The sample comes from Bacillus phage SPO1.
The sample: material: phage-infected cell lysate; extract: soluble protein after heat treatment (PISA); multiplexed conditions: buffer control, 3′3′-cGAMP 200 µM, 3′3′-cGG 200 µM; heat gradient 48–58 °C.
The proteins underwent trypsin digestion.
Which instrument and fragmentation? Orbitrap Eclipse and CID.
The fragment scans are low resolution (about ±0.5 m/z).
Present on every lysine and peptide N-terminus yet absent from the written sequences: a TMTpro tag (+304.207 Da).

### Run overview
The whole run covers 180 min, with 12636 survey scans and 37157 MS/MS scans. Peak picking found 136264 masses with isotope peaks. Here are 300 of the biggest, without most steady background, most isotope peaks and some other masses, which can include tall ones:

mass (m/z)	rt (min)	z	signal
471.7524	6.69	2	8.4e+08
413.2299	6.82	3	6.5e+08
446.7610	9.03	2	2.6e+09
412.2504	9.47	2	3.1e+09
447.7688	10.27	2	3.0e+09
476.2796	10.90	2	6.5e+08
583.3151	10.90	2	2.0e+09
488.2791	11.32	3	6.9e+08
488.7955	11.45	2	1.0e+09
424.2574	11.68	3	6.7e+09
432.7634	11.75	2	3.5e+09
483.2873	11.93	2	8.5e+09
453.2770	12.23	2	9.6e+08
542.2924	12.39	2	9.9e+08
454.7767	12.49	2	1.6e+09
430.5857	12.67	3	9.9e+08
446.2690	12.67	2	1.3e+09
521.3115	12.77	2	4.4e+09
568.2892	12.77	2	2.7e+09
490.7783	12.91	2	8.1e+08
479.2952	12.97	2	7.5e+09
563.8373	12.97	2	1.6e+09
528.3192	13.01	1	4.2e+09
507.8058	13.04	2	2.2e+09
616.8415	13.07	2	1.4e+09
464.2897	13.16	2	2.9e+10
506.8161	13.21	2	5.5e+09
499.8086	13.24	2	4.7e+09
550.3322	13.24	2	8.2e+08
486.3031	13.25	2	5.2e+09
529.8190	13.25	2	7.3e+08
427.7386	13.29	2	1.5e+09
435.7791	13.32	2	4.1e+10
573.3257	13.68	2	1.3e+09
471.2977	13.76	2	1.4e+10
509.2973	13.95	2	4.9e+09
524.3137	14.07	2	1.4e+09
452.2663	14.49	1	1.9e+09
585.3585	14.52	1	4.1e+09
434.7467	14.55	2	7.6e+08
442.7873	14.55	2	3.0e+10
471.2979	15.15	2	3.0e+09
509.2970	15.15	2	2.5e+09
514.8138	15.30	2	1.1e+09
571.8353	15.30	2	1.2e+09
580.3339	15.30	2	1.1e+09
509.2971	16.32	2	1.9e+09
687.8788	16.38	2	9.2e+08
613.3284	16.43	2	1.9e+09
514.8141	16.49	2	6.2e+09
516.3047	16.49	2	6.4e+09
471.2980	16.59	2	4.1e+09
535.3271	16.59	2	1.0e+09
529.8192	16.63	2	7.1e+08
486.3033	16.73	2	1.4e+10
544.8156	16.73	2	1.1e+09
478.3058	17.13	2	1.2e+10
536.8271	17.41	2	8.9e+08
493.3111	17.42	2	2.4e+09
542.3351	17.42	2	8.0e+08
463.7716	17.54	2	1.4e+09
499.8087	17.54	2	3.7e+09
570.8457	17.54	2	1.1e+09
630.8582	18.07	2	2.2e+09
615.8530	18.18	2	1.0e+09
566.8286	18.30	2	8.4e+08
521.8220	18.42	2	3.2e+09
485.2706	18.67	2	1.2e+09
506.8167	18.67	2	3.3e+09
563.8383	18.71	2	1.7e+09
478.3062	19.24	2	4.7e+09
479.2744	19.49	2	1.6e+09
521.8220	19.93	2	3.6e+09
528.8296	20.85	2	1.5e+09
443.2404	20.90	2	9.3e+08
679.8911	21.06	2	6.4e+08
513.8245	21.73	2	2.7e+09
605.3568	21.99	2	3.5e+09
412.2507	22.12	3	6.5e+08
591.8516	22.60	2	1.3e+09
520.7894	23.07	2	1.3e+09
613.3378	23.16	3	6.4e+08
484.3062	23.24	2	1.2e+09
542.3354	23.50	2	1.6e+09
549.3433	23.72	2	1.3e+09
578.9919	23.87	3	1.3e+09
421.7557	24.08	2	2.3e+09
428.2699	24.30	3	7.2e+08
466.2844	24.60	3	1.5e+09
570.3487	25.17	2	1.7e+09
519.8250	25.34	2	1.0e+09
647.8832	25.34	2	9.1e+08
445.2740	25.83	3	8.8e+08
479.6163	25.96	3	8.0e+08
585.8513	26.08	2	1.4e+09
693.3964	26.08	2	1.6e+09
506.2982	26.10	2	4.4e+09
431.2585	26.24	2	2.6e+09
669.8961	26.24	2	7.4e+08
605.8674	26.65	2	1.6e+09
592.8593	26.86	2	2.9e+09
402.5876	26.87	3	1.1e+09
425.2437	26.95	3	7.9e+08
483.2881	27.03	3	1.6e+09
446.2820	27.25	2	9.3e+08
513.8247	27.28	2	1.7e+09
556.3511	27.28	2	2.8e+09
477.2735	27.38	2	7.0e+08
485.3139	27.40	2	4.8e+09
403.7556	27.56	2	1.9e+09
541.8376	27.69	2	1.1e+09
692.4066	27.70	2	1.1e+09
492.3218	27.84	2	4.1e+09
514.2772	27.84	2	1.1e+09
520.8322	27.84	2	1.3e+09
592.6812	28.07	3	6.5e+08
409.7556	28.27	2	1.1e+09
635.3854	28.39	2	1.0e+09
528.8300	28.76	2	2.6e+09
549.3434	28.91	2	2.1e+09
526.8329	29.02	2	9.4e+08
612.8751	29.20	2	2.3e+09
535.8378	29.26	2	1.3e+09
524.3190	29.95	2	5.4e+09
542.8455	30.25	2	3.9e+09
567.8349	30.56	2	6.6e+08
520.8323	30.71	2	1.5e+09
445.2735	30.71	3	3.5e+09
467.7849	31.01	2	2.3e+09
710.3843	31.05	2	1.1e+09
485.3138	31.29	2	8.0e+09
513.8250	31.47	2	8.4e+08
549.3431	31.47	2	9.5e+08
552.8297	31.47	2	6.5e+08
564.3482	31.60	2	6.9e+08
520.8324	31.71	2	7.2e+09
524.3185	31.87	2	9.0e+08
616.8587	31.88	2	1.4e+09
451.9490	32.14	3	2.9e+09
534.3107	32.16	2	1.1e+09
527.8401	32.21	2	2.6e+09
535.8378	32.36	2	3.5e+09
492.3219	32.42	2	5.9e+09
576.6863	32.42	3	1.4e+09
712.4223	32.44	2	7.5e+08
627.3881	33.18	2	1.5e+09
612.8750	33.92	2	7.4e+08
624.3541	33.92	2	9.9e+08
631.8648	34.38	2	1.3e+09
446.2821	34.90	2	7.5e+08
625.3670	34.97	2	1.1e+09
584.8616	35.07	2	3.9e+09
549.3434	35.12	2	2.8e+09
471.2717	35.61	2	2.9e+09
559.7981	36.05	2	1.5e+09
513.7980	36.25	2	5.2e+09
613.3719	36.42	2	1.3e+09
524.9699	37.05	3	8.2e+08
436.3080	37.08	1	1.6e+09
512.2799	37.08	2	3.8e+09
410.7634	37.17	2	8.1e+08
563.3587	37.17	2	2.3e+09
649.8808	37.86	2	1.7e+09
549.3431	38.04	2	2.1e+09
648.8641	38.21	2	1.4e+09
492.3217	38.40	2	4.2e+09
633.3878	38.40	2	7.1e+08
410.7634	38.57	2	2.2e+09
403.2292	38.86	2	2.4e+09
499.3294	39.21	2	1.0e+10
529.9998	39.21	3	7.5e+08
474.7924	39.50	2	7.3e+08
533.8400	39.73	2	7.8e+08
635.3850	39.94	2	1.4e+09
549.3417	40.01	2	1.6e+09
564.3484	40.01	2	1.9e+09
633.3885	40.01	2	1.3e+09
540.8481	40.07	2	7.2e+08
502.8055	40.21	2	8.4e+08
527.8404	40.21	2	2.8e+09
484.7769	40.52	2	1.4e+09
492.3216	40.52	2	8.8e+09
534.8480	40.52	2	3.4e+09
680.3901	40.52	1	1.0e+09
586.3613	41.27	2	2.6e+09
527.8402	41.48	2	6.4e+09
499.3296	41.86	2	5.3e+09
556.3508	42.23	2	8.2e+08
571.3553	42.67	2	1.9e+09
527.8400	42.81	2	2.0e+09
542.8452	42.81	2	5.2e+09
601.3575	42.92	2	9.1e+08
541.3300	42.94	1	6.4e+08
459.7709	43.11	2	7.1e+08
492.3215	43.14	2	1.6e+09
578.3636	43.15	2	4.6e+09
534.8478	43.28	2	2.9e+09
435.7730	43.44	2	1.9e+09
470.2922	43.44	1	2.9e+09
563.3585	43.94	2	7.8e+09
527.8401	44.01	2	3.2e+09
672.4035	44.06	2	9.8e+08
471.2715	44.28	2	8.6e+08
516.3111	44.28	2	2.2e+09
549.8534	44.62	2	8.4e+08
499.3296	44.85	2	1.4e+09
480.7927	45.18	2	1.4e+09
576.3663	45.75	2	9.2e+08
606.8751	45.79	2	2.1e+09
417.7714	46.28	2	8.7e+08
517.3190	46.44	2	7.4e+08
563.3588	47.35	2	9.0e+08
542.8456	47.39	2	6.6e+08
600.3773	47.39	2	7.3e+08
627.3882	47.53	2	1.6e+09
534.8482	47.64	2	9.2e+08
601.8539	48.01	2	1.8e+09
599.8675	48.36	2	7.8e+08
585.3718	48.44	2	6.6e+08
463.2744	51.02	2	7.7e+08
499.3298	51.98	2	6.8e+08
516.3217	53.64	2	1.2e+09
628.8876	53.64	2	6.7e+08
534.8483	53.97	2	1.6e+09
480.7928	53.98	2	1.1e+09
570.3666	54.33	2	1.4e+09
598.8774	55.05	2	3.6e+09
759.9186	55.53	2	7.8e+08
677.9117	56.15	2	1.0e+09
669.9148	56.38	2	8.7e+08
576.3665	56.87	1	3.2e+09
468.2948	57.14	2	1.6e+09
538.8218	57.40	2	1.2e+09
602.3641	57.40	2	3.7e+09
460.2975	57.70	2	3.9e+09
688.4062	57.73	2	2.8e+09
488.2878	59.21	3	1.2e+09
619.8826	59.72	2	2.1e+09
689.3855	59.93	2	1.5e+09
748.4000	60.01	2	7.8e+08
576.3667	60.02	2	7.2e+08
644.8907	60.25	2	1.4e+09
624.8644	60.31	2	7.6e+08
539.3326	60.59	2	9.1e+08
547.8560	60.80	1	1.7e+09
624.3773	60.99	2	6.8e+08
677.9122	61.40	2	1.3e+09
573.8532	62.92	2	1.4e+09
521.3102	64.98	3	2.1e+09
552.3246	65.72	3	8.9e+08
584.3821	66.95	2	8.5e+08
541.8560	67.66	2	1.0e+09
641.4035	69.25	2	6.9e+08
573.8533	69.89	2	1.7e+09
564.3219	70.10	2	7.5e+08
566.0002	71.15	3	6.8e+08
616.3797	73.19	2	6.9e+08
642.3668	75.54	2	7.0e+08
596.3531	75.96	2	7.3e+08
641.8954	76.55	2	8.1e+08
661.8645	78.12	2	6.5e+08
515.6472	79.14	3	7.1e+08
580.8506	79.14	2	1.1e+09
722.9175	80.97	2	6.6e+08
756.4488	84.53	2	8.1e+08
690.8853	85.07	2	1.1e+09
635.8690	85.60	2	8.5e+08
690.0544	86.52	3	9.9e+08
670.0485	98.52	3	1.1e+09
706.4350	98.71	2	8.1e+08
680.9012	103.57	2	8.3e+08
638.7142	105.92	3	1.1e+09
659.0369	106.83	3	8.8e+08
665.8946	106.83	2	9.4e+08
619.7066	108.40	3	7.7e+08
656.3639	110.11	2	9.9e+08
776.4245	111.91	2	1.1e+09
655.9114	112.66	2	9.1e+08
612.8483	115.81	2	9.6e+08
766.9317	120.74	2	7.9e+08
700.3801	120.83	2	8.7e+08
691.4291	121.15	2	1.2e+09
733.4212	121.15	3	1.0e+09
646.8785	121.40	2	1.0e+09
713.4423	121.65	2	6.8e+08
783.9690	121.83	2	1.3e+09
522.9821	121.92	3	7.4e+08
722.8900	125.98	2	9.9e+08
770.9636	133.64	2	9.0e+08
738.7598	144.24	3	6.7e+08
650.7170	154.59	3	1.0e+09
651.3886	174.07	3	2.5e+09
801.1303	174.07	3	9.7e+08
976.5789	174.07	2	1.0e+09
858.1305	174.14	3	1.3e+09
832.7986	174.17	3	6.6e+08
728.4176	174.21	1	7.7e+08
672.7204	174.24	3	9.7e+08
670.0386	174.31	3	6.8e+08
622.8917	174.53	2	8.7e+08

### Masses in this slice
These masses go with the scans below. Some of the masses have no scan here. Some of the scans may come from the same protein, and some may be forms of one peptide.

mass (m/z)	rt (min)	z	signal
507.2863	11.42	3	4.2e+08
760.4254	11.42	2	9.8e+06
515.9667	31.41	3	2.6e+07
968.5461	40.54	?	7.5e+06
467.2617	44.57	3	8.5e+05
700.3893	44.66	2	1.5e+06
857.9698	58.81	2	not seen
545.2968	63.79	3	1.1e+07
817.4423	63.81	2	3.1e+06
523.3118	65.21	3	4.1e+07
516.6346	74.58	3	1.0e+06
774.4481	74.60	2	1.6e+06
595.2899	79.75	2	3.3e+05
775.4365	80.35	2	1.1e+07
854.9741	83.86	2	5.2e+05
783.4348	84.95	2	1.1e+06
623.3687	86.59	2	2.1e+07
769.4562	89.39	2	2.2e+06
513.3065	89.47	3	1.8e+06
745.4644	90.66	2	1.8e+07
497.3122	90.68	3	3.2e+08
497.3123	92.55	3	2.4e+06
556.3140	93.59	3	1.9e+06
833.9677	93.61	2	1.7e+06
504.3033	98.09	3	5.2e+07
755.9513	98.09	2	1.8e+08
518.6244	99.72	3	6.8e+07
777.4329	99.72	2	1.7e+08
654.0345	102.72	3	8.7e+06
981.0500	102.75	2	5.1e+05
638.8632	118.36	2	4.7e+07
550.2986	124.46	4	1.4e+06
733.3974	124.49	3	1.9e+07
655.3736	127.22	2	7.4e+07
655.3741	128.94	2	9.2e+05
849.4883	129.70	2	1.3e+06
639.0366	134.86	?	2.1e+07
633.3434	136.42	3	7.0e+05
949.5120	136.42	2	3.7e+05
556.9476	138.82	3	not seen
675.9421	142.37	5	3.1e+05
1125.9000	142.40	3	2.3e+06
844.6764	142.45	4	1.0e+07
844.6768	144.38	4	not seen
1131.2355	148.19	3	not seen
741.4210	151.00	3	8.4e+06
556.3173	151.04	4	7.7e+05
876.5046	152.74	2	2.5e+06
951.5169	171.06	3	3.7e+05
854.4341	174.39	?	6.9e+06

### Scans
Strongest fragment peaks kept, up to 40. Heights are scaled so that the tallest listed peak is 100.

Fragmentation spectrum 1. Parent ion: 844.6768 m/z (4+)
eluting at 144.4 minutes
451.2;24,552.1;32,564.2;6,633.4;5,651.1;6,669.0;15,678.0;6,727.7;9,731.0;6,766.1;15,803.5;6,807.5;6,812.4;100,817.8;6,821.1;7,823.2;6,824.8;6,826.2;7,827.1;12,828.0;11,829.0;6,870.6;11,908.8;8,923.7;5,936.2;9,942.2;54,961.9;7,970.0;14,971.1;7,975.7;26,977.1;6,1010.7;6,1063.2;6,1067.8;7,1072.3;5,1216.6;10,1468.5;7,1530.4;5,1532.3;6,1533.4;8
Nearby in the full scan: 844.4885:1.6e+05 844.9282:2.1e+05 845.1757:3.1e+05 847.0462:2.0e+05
Proposed peptide: EM(ox)GIDGM(ox)LTAVNSGQVDAAANDIDVTK
Match confidence: 90%
Fragment ions: 552.1 = y2, 451.2 = y1, 766.1 = y4, 970.0 = b16^2, 727.7 = b11^2, 1063.2 = b18^2, 823.2 = y13-18^2, 651.1 = y3, 1010.7 = y17^2

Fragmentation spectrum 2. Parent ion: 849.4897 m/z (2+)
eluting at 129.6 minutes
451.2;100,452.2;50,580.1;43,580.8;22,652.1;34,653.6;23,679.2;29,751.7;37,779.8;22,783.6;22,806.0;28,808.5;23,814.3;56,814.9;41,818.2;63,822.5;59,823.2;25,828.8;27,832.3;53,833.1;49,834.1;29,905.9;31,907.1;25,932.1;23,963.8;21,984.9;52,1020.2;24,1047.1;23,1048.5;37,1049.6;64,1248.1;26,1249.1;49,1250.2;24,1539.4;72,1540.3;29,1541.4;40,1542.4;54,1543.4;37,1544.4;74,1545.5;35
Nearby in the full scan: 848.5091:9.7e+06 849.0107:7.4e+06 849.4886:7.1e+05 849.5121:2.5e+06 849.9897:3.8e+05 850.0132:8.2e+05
Proposed peptide: TEGGAIWLDK
Match confidence: 55%
Alternative assignments: NMVLNLEEK 5%
More than one sequence is compatible with the scan.
Fragment ions, taking the likeliest candidate: 451.2 = y1, 1049.6 = y6, 679.2 = y3

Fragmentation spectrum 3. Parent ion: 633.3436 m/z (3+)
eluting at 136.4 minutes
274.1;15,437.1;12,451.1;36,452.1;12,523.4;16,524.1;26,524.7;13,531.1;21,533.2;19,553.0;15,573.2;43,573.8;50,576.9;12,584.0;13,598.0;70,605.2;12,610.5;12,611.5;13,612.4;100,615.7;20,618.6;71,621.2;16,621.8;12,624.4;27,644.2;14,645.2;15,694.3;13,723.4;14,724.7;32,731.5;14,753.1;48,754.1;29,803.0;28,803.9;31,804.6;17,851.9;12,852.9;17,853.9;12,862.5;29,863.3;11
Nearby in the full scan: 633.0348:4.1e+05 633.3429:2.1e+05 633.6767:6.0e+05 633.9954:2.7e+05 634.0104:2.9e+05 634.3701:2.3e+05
Proposed peptide: LLITGDEVNDSYVR
Match confidence: 99%
Fragment ions: 573.8 = b8^2, 753.1 = y6, 803.9 = b12-18^2, 754.1 = y6+i, 862.5 = b13^2, 524.1 = y4, 531.1 = b2, 621.2 = b9-18^2 or y5-18, 274.1 = y2, 644.2 = b3, 437.1 = y3

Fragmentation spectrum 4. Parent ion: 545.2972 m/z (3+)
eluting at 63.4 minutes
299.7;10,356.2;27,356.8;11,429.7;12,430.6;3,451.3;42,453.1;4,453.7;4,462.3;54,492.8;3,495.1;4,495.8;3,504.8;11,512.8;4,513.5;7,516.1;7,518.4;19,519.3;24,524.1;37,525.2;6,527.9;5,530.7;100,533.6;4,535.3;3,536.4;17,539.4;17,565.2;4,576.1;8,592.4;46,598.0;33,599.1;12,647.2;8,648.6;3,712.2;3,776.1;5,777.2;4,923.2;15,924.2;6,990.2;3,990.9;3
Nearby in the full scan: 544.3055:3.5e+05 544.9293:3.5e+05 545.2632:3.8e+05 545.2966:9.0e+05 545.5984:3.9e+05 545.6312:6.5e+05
Proposed peptide: EAAAEM(ox)IM(ox)K
Match confidence: 99%
Fragment ions: 462.3 = b6^2, 592.4 = b8^2, 451.3 = y1, 598.0 = y2, 356.2 = y3^2, 518.4 = b7^2, 539.4 = p-18^3, 923.2 = b6, 599.1 = y2+i, 429.7 = y4^2, 504.8 = b2, 299.7 = y2^2, 647.2 = b4, 576.1 = b3, 924.2 = b6+i, 776.1 = b5, 453.1 = b6-18^2, 565.2 = y7^2

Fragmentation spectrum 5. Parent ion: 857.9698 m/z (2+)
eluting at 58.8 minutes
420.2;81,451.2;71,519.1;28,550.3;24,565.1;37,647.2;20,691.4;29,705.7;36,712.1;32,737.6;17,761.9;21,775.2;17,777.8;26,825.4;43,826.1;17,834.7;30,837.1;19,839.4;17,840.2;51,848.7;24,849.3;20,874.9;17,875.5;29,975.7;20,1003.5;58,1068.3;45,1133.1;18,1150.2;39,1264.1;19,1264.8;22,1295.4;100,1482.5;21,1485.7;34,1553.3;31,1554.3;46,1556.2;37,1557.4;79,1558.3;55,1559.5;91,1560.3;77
Proposed peptide: DVQNNQFNK
Match confidence: 99%
Fragment ions: 1295.4 = y8, 451.2 = y1, 840.2 = y4, 1068.3 = y6, 1150.2 = b7, 565.1 = y2, 712.1 = y3, 519.1 = b2, 848.7 = p-18^2, 647.2 = b3, 1133.1 = b7-17

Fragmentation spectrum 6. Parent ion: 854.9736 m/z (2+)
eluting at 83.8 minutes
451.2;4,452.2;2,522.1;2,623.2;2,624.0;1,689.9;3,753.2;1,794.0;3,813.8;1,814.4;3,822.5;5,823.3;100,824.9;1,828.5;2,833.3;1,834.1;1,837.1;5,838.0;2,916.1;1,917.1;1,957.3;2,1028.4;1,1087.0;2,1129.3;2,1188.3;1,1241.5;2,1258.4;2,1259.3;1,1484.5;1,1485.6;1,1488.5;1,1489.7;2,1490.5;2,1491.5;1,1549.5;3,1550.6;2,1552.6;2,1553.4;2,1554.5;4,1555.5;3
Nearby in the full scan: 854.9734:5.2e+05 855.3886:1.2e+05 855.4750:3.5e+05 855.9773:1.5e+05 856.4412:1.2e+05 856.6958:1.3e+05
Proposed peptide: M(ox)ETAYGLTAK
Match confidence: 90%
Fragment ions: 451.2 = y1, 623.2 = y3, 1241.5 = b9-17, 1258.4 = b9, 1259.3 = b9+i

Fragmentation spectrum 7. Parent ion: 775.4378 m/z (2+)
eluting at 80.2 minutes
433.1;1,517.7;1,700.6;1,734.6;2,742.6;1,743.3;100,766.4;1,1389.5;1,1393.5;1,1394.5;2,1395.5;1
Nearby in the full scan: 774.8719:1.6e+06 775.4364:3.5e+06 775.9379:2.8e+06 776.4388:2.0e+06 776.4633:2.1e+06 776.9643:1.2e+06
Proposed peptide: QM(ox)VQNIEVIR
Match confidence: 60%
Fragment ions: 743.3 = y6

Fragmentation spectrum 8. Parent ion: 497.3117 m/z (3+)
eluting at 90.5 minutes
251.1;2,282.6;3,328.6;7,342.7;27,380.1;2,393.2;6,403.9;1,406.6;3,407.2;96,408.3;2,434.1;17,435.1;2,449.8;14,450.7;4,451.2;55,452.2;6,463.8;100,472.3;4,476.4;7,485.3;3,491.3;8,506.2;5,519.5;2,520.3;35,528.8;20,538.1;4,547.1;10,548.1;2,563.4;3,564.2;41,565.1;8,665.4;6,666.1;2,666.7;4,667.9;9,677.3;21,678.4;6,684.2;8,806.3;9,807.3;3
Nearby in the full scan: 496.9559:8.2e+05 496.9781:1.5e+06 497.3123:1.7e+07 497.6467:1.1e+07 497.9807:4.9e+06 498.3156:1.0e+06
Proposed peptide: EIHELIK
Match confidence: 99%
Fragment ions: 463.8 = b5^2, 407.2 = b4^2, 451.2 = y1, 564.2 = y2, 520.3 = b6^2, 342.7 = b3^2, 677.3 = y3, 528.8 = y6^2, 434.1 = b1 or y1-17, 547.1 = b2, 806.3 = y4, 565.1 = y2+i, 491.3 = p-18^3, 684.2 = b3, 452.2 = y1+i, 678.4 = y3+i, 472.3 = y5^2, 807.3 = y4+i, 282.6 = y2^2, 548.1 = b2+i

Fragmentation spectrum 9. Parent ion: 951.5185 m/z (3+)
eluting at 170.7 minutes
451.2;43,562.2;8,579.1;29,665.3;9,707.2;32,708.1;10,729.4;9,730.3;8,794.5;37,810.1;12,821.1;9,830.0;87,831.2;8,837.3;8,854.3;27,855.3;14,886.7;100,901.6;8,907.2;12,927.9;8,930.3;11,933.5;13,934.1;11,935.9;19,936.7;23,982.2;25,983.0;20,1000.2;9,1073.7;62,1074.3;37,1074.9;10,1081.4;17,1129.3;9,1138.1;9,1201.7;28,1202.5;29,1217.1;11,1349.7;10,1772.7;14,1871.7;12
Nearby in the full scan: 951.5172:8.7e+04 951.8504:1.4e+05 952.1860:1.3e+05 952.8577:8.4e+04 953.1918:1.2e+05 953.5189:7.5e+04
Proposed peptide: NAVQNQEQLEEAIVQFQQK
Match confidence: 90%
Fragment ions: 886.7 = b13^2, 830.0 = b12^2, 1073.7 = b16^2, 451.2 = y1, 794.5 = b11^2, 707.2 = y3, 579.1 = y2, 1201.7 = b18^2, 854.3 = y4, 982.2 = y5, 935.9 = b14^2, 1081.4 = y6, 855.3 = y4+i, 708.1 = y3+i, 665.3 = b9^2, 1000.2 = b15^2, 562.2 = y2-17, 837.3 = y4-17

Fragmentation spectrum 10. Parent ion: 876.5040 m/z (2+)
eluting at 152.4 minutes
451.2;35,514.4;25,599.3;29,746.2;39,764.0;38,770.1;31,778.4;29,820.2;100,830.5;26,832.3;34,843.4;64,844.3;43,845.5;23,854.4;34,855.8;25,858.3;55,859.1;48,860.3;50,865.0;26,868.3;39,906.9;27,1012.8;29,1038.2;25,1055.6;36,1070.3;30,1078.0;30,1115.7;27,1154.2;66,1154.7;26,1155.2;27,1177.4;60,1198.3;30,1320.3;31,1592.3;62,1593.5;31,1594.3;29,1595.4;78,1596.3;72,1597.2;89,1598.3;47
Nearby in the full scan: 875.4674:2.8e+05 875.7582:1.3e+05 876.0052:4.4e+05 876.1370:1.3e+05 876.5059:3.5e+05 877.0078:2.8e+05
Proposed peptide: no confident match

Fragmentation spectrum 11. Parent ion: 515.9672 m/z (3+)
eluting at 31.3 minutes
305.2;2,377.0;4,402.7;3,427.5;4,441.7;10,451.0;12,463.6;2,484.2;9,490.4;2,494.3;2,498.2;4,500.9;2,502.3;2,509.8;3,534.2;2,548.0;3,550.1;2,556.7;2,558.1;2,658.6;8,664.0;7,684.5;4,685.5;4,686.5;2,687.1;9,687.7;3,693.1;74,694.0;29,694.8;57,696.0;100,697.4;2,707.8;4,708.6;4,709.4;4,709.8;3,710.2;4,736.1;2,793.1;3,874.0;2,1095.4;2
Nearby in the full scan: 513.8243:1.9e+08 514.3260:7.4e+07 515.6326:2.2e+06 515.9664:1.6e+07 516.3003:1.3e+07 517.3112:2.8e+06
Proposed peptide: RYEENVK
Match confidence: 90%
Fragment ions: 451.0 = y1, 441.7 = b4^2, 664.0 = y3, 377.0 = b3^2, 548.0 = b6^2, 509.8 = p-18^3, 793.1 = y4, 550.1 = y2, 736.1 = b3-17, 1095.4 = b6

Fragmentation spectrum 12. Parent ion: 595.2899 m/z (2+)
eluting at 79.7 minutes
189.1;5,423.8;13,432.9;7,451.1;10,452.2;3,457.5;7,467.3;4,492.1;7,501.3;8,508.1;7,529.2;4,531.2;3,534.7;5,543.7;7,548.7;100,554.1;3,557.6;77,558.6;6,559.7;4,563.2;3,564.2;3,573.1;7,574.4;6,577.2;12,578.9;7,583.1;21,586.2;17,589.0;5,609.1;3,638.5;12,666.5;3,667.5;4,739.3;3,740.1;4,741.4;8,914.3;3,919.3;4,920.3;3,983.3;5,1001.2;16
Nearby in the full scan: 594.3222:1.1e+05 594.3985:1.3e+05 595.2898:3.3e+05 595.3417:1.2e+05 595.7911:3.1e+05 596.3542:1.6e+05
Proposed peptide: FEM(ox)EGSIG
Match confidence: 90%
Fragment ions: 586.2 = p-18^2, 1001.2 = b6, 189.1 = y2, 914.3 = b5

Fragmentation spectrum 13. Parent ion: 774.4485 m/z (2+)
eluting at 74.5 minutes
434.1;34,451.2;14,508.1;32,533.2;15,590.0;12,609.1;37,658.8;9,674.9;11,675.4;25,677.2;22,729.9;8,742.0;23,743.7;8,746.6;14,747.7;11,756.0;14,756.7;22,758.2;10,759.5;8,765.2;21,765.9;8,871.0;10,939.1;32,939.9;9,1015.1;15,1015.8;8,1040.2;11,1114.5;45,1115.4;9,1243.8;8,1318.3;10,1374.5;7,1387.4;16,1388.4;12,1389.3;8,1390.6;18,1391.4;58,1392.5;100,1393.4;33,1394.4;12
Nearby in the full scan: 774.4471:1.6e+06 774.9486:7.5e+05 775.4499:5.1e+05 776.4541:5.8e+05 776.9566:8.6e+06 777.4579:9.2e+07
Proposed peptide: EVGSVYTGK
Match confidence: 99%
Fragment ions: 1114.5 = y8, 609.1 = y3, 434.1 = b1, 508.1 = y2, 939.1 = b6, 677.2 = b4, 765.2 = p-18^2, 533.2 = b2, 451.2 = y1, 590.0 = b3, 1040.2 = b7, 758.2 = b5-18, 1115.4 = y8+i, 939.9 = b6+i

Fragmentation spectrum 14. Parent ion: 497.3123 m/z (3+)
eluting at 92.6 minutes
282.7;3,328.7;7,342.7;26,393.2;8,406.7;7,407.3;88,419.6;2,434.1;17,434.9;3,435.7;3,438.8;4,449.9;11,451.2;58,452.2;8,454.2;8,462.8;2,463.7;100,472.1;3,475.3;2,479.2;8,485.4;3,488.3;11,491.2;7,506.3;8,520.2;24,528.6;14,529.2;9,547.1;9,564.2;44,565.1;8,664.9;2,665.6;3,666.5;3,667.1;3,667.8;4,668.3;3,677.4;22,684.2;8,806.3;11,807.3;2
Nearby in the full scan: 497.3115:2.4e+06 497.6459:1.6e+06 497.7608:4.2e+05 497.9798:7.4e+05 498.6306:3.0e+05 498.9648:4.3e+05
Same precursor as scan 8, but 2 min later. Shared peaks include that scan's b5^2, y1, y2, y2^2, y3, y4, y5^2 and y6^2.
Proposed peptide: EIHELIK
Match confidence: 99%
Fragment ions: 463.7 = b5^2, 407.3 = b4^2, 451.2 = y1, 564.2 = y2, 342.7 = b3^2, 677.4 = y3, 434.1 = b1, 528.6 = y6^2, 806.3 = y4, 547.1 = b2, 565.1 = y2+i, 684.2 = b3, 452.2 = y1+i, 472.1 = y5^2, 282.7 = y2^2, 807.3 = y4+i

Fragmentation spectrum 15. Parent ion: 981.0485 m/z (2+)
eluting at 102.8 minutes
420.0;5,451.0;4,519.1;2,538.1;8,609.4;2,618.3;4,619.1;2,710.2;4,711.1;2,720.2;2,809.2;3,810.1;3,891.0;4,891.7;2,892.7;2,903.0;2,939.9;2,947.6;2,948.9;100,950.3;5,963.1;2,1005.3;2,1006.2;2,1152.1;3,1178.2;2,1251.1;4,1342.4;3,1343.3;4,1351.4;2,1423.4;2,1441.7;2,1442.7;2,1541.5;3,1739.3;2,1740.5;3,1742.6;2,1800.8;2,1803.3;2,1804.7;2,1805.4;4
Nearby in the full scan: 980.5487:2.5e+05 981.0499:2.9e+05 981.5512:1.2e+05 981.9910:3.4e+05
Proposed peptide: DVVTGDM(ox)IVTASK as its M+1 isotope
Match confidence: 99%
Fragment ions: 538.1 = y2, 420.0 = b1, 710.2 = y4, 618.3 = b3, 451.0 = y1, 891.0 = b6, 1342.4 = y10, 809.2 = y5, 519.1 = b2, 609.4 = y3, 711.1 = y4+i, 1351.4 = b10

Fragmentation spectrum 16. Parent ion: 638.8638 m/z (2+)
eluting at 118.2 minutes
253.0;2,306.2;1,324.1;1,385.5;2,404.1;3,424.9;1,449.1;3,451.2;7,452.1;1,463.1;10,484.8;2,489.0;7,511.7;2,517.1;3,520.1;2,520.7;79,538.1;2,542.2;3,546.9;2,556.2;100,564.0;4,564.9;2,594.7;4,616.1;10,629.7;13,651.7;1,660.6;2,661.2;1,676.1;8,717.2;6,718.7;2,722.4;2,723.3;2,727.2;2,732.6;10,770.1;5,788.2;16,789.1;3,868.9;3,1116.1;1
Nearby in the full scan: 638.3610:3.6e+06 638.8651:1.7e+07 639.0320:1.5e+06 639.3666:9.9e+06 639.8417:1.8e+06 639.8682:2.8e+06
Proposed peptide: no confident match

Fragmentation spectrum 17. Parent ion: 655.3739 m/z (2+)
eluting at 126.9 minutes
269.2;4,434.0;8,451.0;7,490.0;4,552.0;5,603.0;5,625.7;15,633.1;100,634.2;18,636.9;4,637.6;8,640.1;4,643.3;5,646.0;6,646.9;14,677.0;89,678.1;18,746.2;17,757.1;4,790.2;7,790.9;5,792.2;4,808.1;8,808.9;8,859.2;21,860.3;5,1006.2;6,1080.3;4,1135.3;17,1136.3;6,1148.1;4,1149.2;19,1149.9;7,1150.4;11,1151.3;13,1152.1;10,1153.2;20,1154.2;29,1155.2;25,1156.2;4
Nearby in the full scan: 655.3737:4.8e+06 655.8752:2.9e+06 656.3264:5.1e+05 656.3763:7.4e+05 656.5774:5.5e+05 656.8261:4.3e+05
Proposed peptide: NVDLIFER
Match confidence: 99%
Fragment ions: 633.1 = b3, 677.0 = y5, 859.2 = b5, 634.2 = b3+i, 678.1 = y5+i, 1135.3 = b7, 746.2 = b4, 646.9 = p-17^2, 451.0 = y3, 1006.2 = b6, 1136.3 = b7+i, 646.0 = p-18^2, 860.3 = b5+i, 490.0 = a2, 792.2 = y6

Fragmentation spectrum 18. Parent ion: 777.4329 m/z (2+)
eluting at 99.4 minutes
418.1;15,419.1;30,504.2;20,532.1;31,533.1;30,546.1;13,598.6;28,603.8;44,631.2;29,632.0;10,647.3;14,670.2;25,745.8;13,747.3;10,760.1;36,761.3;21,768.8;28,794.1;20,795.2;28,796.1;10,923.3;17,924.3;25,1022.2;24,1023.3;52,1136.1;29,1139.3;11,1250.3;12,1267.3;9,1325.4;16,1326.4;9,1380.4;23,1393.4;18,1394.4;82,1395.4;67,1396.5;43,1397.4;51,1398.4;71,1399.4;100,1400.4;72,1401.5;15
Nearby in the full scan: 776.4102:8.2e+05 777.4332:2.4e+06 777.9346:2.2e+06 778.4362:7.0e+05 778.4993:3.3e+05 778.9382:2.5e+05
Proposed peptide: NIVESYQGALR
Match confidence: 90%
Fragment ions: 760.1 = b4, 532.1 = b2, 419.1 = b1, 631.2 = b3, 1022.2 = y9, 794.1 = y7, 504.2 = a2, 923.3 = y8, 632.0 = b3+i

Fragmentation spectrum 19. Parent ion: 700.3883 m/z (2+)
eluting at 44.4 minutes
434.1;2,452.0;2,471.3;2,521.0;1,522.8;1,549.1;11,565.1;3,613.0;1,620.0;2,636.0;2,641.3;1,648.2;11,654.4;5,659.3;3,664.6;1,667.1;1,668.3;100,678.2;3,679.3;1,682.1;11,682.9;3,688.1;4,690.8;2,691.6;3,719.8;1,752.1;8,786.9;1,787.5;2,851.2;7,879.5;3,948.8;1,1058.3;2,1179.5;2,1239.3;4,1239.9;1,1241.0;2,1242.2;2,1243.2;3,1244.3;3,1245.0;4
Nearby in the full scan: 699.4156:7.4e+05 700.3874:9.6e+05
Proposed peptide: EDVPM(ox)GK
Match confidence: 90%
Fragment ions: 648.2 = b3, 549.1 = b2, 752.1 = y4, 851.2 = y5

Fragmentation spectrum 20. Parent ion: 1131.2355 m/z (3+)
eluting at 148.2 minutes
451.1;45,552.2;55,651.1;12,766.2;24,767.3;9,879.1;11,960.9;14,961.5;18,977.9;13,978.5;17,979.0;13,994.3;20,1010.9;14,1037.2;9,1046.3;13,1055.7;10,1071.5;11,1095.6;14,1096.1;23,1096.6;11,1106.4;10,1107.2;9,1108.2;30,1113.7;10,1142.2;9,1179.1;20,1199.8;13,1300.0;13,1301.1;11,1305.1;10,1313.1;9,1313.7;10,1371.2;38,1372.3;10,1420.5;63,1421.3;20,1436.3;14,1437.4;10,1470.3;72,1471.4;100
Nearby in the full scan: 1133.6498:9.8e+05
Proposed peptide: EM(ox)GIDGM(diox)LTAVNSGQVDAAANDIDVTK
Match confidence: 30%
Fragment ions: 1471.4 = b26^2, 1470.3 = b11, 1420.5 = b25^2, 552.2 = y2, 451.1 = y1, 1371.2 = b24^2, 1108.2 = y7, 766.2 = y4, 994.3 = y6, 961.5 = y16^2, 978.5 = b16^2, 1010.9 = y17^2, 1436.3 = y11, 1046.3 = y18^2, 1199.8 = b21^2, 651.1 = y3, 879.1 = y5, 1071.5 = b18^2, 1313.7 = b23^2, 1437.4 = y11+i, 767.3 = y4+i, 1142.2 = b20^2

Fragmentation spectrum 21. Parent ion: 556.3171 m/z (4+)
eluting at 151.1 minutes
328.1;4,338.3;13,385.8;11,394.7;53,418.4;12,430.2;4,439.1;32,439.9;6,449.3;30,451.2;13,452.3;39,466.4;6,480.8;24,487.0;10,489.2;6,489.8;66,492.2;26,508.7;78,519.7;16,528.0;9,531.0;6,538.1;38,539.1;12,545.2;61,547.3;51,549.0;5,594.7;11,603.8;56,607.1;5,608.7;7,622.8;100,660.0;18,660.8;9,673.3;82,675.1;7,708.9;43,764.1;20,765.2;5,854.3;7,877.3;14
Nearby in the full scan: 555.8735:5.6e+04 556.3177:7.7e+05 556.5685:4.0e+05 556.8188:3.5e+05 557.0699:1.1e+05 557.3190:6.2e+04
Proposed peptide: ISSGDLTEVIDIHSK
Match confidence: 99%
Fragment ions: 622.8 = y8^2, 673.3 = y9^2, 508.7 = y6^2, 489.8 = b7^2, 545.2 = b8-18^2, 603.8 = b9^2, 394.7 = y4^2, 708.9 = b11-18^2, 452.3 = y5^2, 538.1 = y2, 449.3 = y9^3, 764.1 = b5, 877.3 = b6, 451.2 = y1, 338.3 = y3^2, 539.1 = y2+i, 594.7 = b9-18^2, 487.0 = y10^3 or b2-18, 675.1 = y3, 765.2 = b5+i

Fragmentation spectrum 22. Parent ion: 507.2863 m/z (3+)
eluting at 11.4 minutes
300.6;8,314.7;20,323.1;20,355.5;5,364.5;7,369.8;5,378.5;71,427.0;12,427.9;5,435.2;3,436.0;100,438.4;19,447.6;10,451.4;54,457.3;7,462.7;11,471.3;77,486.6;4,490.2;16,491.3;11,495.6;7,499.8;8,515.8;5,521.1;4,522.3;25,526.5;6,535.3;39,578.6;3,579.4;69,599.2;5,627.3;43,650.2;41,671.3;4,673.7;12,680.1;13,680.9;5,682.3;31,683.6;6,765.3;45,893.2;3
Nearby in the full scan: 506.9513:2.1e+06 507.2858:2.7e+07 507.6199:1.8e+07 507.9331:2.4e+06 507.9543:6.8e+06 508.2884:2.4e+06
Proposed peptide: GQHQDAGAK
Match confidence: 99%
Fragment ions: 436.0 = b5^2, 471.3 = b6^2, 378.5 = b4^2, 579.4 = y3, 451.4 = y1, 765.3 = y5, 627.3 = b3, 650.2 = y4, 535.3 = b8^2, 522.3 = y2, 438.4 = y6-18^2, 490.2 = b2, 462.7 = b6-17^2 or b6-18^2, 447.6 = y6^2, 499.8 = b7^2, 599.2 = a3, 515.8 = y7^2

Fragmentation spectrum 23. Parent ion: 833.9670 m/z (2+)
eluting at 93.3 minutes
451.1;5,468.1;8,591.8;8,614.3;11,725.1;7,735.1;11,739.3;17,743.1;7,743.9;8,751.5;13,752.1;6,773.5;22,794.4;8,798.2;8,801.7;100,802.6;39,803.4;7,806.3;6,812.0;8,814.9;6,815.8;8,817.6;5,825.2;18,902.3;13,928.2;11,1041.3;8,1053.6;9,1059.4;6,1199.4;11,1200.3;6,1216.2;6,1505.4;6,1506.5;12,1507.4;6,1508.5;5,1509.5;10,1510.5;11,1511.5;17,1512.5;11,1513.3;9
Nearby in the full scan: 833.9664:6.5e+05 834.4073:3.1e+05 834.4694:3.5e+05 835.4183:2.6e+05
Proposed peptide: YSALNAEYK
Match confidence: 99%
Fragment ions: 739.3 = b4, 1199.4 = y8 or b8-17, 614.3 = y2, 928.2 = y5, 1041.3 = y6, 468.1 = b1, 743.1 = y3, 1216.2 = b8, 451.1 = y1

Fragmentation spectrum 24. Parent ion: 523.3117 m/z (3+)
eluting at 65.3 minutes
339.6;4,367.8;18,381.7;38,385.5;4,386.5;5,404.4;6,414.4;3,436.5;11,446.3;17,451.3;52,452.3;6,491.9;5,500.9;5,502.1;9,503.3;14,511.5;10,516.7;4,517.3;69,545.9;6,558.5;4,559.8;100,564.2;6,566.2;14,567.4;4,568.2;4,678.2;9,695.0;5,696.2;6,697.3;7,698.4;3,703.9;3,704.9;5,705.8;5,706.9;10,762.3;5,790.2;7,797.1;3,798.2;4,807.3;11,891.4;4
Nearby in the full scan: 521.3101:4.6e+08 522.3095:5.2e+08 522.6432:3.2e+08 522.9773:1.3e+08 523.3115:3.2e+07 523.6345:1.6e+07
Proposed peptide: EQN(deam)LVDIK
Match confidence: 25%
Alternative assignments: EQ(deam)NLVDIK 25%; FFYELLK 10%; ADEGIVEVK 5%
Fragment ions, taking the likeliest candidate: 559.8 = b7^2, 517.3 = p-18^3, 451.3 = y1, 446.3 = y5^2, 436.5 = b5-18^2, 790.2 = b4, 564.2 = y2, 452.3 = y1+i, 891.4 = y5

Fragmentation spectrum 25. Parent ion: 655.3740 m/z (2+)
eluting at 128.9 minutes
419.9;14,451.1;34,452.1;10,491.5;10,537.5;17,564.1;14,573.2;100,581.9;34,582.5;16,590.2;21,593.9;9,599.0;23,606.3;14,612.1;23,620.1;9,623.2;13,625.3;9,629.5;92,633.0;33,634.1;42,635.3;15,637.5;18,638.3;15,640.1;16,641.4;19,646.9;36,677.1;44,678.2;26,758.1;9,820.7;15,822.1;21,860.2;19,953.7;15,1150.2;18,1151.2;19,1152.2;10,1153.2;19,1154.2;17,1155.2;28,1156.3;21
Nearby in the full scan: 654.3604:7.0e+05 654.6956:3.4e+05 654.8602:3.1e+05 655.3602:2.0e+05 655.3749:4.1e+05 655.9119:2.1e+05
Same precursor as scan 17, but 2 min later. Recurring here: scan 17's b3, y3 and y5.
Proposed peptide: NVDLIFER
Match confidence: 85%
Fragment ions: 677.1 = y5, 451.1 = y3, 633.0 = b3, 564.1 = y4, 452.1 = y3+i

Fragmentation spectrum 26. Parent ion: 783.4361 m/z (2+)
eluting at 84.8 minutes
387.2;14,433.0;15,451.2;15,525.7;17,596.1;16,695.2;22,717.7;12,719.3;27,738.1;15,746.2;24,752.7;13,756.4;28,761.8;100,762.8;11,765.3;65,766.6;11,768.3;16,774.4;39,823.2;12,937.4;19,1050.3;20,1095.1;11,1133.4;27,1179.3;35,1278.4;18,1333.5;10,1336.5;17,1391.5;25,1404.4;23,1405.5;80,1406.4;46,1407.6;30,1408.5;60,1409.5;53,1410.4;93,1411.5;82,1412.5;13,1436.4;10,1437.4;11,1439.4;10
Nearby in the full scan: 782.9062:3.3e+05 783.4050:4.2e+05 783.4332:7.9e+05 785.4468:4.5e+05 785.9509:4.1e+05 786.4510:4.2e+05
Proposed peptide: QM(diox)VQNIEVIR
Match confidence: 90%
Fragment ions: 774.4 = p-18^2, 1179.3 = b7, 1133.4 = y9, 1391.5 = b9, 695.2 = b3, 1050.3 = b6, 937.4 = b5, 1278.4 = b8, 596.1 = b2, 433.0 = b1, 387.2 = y3, 823.2 = b4

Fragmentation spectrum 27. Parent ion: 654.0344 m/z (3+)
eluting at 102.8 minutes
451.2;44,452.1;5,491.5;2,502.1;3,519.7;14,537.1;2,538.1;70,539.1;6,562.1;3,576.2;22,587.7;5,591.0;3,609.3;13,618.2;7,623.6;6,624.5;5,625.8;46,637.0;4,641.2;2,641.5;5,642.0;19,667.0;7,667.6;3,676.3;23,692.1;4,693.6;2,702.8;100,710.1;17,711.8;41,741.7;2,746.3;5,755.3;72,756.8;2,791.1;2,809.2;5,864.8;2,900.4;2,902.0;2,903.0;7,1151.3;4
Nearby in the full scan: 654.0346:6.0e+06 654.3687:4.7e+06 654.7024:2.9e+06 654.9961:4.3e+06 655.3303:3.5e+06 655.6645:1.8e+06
Proposed peptide: DVVTGDM(ox)IVTASK
Match confidence: 99%
Fragment ions: 702.8 = b11-18^2, 755.3 = b12^2, 538.1 = y2, 625.8 = b9^2, 451.2 = y1, 711.8 = b11^2, 676.3 = b10^2, 576.2 = b8^2, 710.1 = y4, 519.7 = b7^2, 609.3 = y3, 618.2 = b3, 539.1 = y2+i, 452.1 = y1+i, 1151.3 = b8

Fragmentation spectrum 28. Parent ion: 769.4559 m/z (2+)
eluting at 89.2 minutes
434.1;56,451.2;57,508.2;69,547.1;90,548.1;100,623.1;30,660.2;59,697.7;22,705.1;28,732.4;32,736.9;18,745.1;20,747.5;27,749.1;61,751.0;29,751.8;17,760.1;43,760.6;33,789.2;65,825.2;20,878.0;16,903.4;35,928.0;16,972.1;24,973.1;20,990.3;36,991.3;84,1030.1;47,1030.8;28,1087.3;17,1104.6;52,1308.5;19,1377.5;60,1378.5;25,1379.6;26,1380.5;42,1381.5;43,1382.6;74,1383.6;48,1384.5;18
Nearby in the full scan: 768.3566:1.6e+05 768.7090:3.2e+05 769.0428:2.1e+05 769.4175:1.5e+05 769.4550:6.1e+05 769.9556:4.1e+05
Proposed peptide: ELLENSPK
Match confidence: 99%
Fragment ions: 548.1 = y2, 547.1 = b2, 991.3 = y6, 789.2 = b4, 749.1 = y4, 660.2 = b3, 451.2 = y1, 434.1 = b1, 1104.6 = y7, 760.1 = p-18^2, 990.3 = b6, 903.4 = b5, 1087.3 = b7

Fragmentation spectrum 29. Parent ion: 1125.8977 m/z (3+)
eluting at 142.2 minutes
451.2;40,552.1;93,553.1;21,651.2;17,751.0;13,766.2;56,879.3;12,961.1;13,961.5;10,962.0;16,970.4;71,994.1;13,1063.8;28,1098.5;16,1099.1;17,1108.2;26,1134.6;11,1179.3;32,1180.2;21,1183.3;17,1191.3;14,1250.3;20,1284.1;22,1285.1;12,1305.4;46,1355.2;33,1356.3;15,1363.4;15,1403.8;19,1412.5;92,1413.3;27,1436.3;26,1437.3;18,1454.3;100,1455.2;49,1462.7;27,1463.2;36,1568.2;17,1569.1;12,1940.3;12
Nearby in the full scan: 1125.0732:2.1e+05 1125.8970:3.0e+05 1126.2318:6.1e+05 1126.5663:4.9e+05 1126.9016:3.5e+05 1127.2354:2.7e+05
Same neutral mass as scan 1, at another charge, but 2 min earlier. Recurring here: that scan's b16^2, y1, y2, y3 and y4.
Proposed peptide: EM(ox)GIDGM(ox)LTAVNSGQVDAAANDIDVTK
Match confidence: 99%
Fragment ions: 1454.3 = b11, 552.1 = y2, 1412.5 = b25^2, 970.4 = b16^2, 766.2 = y4, 1455.2 = b11+i, 1305.4 = b23^2, 451.2 = y1, 1463.2 = b26^2, 1355.2 = b10, 1179.3 = y8, 1063.8 = b18^2, 1108.2 = y7, 1436.3 = y11 or b11-18, 1284.1 = b9, 1180.2 = y8+i, 553.1 = y2+i, 1250.3 = y9, 1403.8 = b25-18^2 or b25-17^2, 651.2 = y3, 1099.1 = b19^2, 1183.3 = b8, 1356.3 = b10+i, 1363.4 = b24^2, 1191.3 = b21^2, 994.1 = y6, 751.0 = b4, 961.1 = y16^2 or b16-18^2, 879.3 = y5, 1285.1 = b9+i, 1134.6 = b20^2

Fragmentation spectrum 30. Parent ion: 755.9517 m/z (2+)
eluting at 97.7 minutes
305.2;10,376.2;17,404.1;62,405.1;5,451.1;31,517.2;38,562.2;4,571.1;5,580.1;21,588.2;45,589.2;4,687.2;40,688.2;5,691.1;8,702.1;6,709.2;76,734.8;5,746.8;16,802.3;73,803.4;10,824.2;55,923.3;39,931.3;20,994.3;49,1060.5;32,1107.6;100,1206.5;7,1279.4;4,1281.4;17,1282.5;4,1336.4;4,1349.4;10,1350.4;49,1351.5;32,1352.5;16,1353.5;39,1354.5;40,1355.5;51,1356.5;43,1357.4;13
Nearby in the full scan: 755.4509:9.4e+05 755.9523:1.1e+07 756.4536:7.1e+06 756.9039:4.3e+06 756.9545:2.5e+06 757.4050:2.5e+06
Proposed peptide: VLAVDEEK
Match confidence: 99%
Fragment ions: 709.2 = y3, 802.3 = b5, 404.1 = b1, 824.2 = y4, 994.3 = y6, 588.2 = b3, 687.2 = b4, 923.3 = y5, 517.2 = b2, 1060.5 = b7, 451.1 = y1, 580.1 = y2, 931.3 = b6, 376.2 = a1, 746.8 = p-18^2, 803.4 = b5+i, 691.1 = y3-18, 571.1 = b3-17, 688.2 = b4+i, 405.1 = b1+i, 589.2 = b3+i, 562.2 = y2-18

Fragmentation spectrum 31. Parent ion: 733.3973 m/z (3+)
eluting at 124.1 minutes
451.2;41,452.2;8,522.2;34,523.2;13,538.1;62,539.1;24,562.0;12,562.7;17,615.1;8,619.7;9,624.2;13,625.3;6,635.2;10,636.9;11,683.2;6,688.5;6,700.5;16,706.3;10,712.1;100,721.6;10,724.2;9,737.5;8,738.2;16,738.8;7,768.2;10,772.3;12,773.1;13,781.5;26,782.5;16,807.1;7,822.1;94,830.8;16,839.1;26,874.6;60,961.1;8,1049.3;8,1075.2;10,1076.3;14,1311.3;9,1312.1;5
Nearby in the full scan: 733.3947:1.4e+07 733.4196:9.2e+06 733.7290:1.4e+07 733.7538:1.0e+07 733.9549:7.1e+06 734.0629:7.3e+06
Proposed peptide: VDVQVDDGFM(ox)HIAK
Match confidence: 90%
Fragment ions: 538.1 = b7^2, 874.6 = b13^2, 451.2 = y1, 522.2 = y2, 839.1 = b12^2, 562.7 = y7^2, 523.2 = y2+i, 772.3 = y4, 635.2 = y3, 619.7 = y8^2, 452.2 = y1+i

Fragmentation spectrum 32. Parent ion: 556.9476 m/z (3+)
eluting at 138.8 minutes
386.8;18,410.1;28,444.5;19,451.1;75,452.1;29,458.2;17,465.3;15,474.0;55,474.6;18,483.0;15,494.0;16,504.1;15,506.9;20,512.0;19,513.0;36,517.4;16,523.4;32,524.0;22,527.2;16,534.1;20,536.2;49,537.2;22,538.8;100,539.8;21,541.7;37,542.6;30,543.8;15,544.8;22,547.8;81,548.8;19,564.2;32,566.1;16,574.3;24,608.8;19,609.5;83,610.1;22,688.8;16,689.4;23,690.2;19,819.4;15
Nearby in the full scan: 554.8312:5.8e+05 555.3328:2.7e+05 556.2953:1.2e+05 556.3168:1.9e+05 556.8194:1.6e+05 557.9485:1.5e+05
Proposed peptide: no peptide assigned

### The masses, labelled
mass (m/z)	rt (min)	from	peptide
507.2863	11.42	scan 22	GQHQDAGAK
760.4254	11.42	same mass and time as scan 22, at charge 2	GQHQDAGAK
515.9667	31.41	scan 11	RYEENVK
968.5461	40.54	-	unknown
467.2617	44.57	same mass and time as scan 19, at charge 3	EDVPM(ox)GK
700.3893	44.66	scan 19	EDVPM(ox)GK
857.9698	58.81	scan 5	DVQNNQFNK
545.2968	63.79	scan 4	EAAAEM(ox)IM(ox)K
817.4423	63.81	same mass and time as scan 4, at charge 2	EAAAEM(ox)IM(ox)K
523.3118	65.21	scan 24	EQN(deam)LVDIK (only a guess)
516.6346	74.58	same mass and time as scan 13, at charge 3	EVGSVYTGK
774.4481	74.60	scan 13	EVGSVYTGK
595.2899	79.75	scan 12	FEM(ox)EGSIG
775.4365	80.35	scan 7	QM(ox)VQNIEVIR (uncertain)
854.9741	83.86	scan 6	M(ox)ETAYGLTAK
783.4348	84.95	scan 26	QM(diox)VQNIEVIR
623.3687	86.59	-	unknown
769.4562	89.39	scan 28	ELLENSPK
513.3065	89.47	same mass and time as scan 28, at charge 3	ELLENSPK
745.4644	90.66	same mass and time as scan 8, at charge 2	EIHELIK
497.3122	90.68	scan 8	EIHELIK
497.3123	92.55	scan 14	EIHELIK
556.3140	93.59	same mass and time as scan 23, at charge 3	YSALNAEYK
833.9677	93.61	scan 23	YSALNAEYK
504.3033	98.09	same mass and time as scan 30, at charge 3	VLAVDEEK
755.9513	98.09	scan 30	VLAVDEEK
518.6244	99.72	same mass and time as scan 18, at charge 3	NIVESYQGALR
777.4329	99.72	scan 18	NIVESYQGALR
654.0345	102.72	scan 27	DVVTGDM(ox)IVTASK
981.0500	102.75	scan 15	DVVTGDM(ox)IVTASK as its M+1 isotope
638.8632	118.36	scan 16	unknown
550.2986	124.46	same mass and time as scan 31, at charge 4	VDVQVDDGFM(ox)HIAK
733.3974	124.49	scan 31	VDVQVDDGFM(ox)HIAK
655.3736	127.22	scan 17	NVDLIFER
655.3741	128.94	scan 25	NVDLIFER
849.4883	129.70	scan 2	TEGGAIWLDK (uncertain)
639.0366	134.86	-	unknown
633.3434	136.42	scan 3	LLITGDEVNDSYVR
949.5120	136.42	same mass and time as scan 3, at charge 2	LLITGDEVNDSYVR
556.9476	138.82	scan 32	unknown
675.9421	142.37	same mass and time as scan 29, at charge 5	EM(ox)GIDGM(ox)LTAVNSGQVDAAANDIDVTK
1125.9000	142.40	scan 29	EM(ox)GIDGM(ox)LTAVNSGQVDAAANDIDVTK
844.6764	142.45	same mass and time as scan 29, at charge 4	EM(ox)GIDGM(ox)LTAVNSGQVDAAANDIDVTK
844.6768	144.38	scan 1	EM(ox)GIDGM(ox)LTAVNSGQVDAAANDIDVTK
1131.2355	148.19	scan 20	EM(ox)GIDGM(diox)LTAVNSGQVDAAANDIDVTK (only a guess)
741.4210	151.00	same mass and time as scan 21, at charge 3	ISSGDLTEVIDIHSK
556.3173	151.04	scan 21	ISSGDLTEVIDIHSK
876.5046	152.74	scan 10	unknown
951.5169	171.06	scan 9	NAVQNQEQLEEAIVQFQQK
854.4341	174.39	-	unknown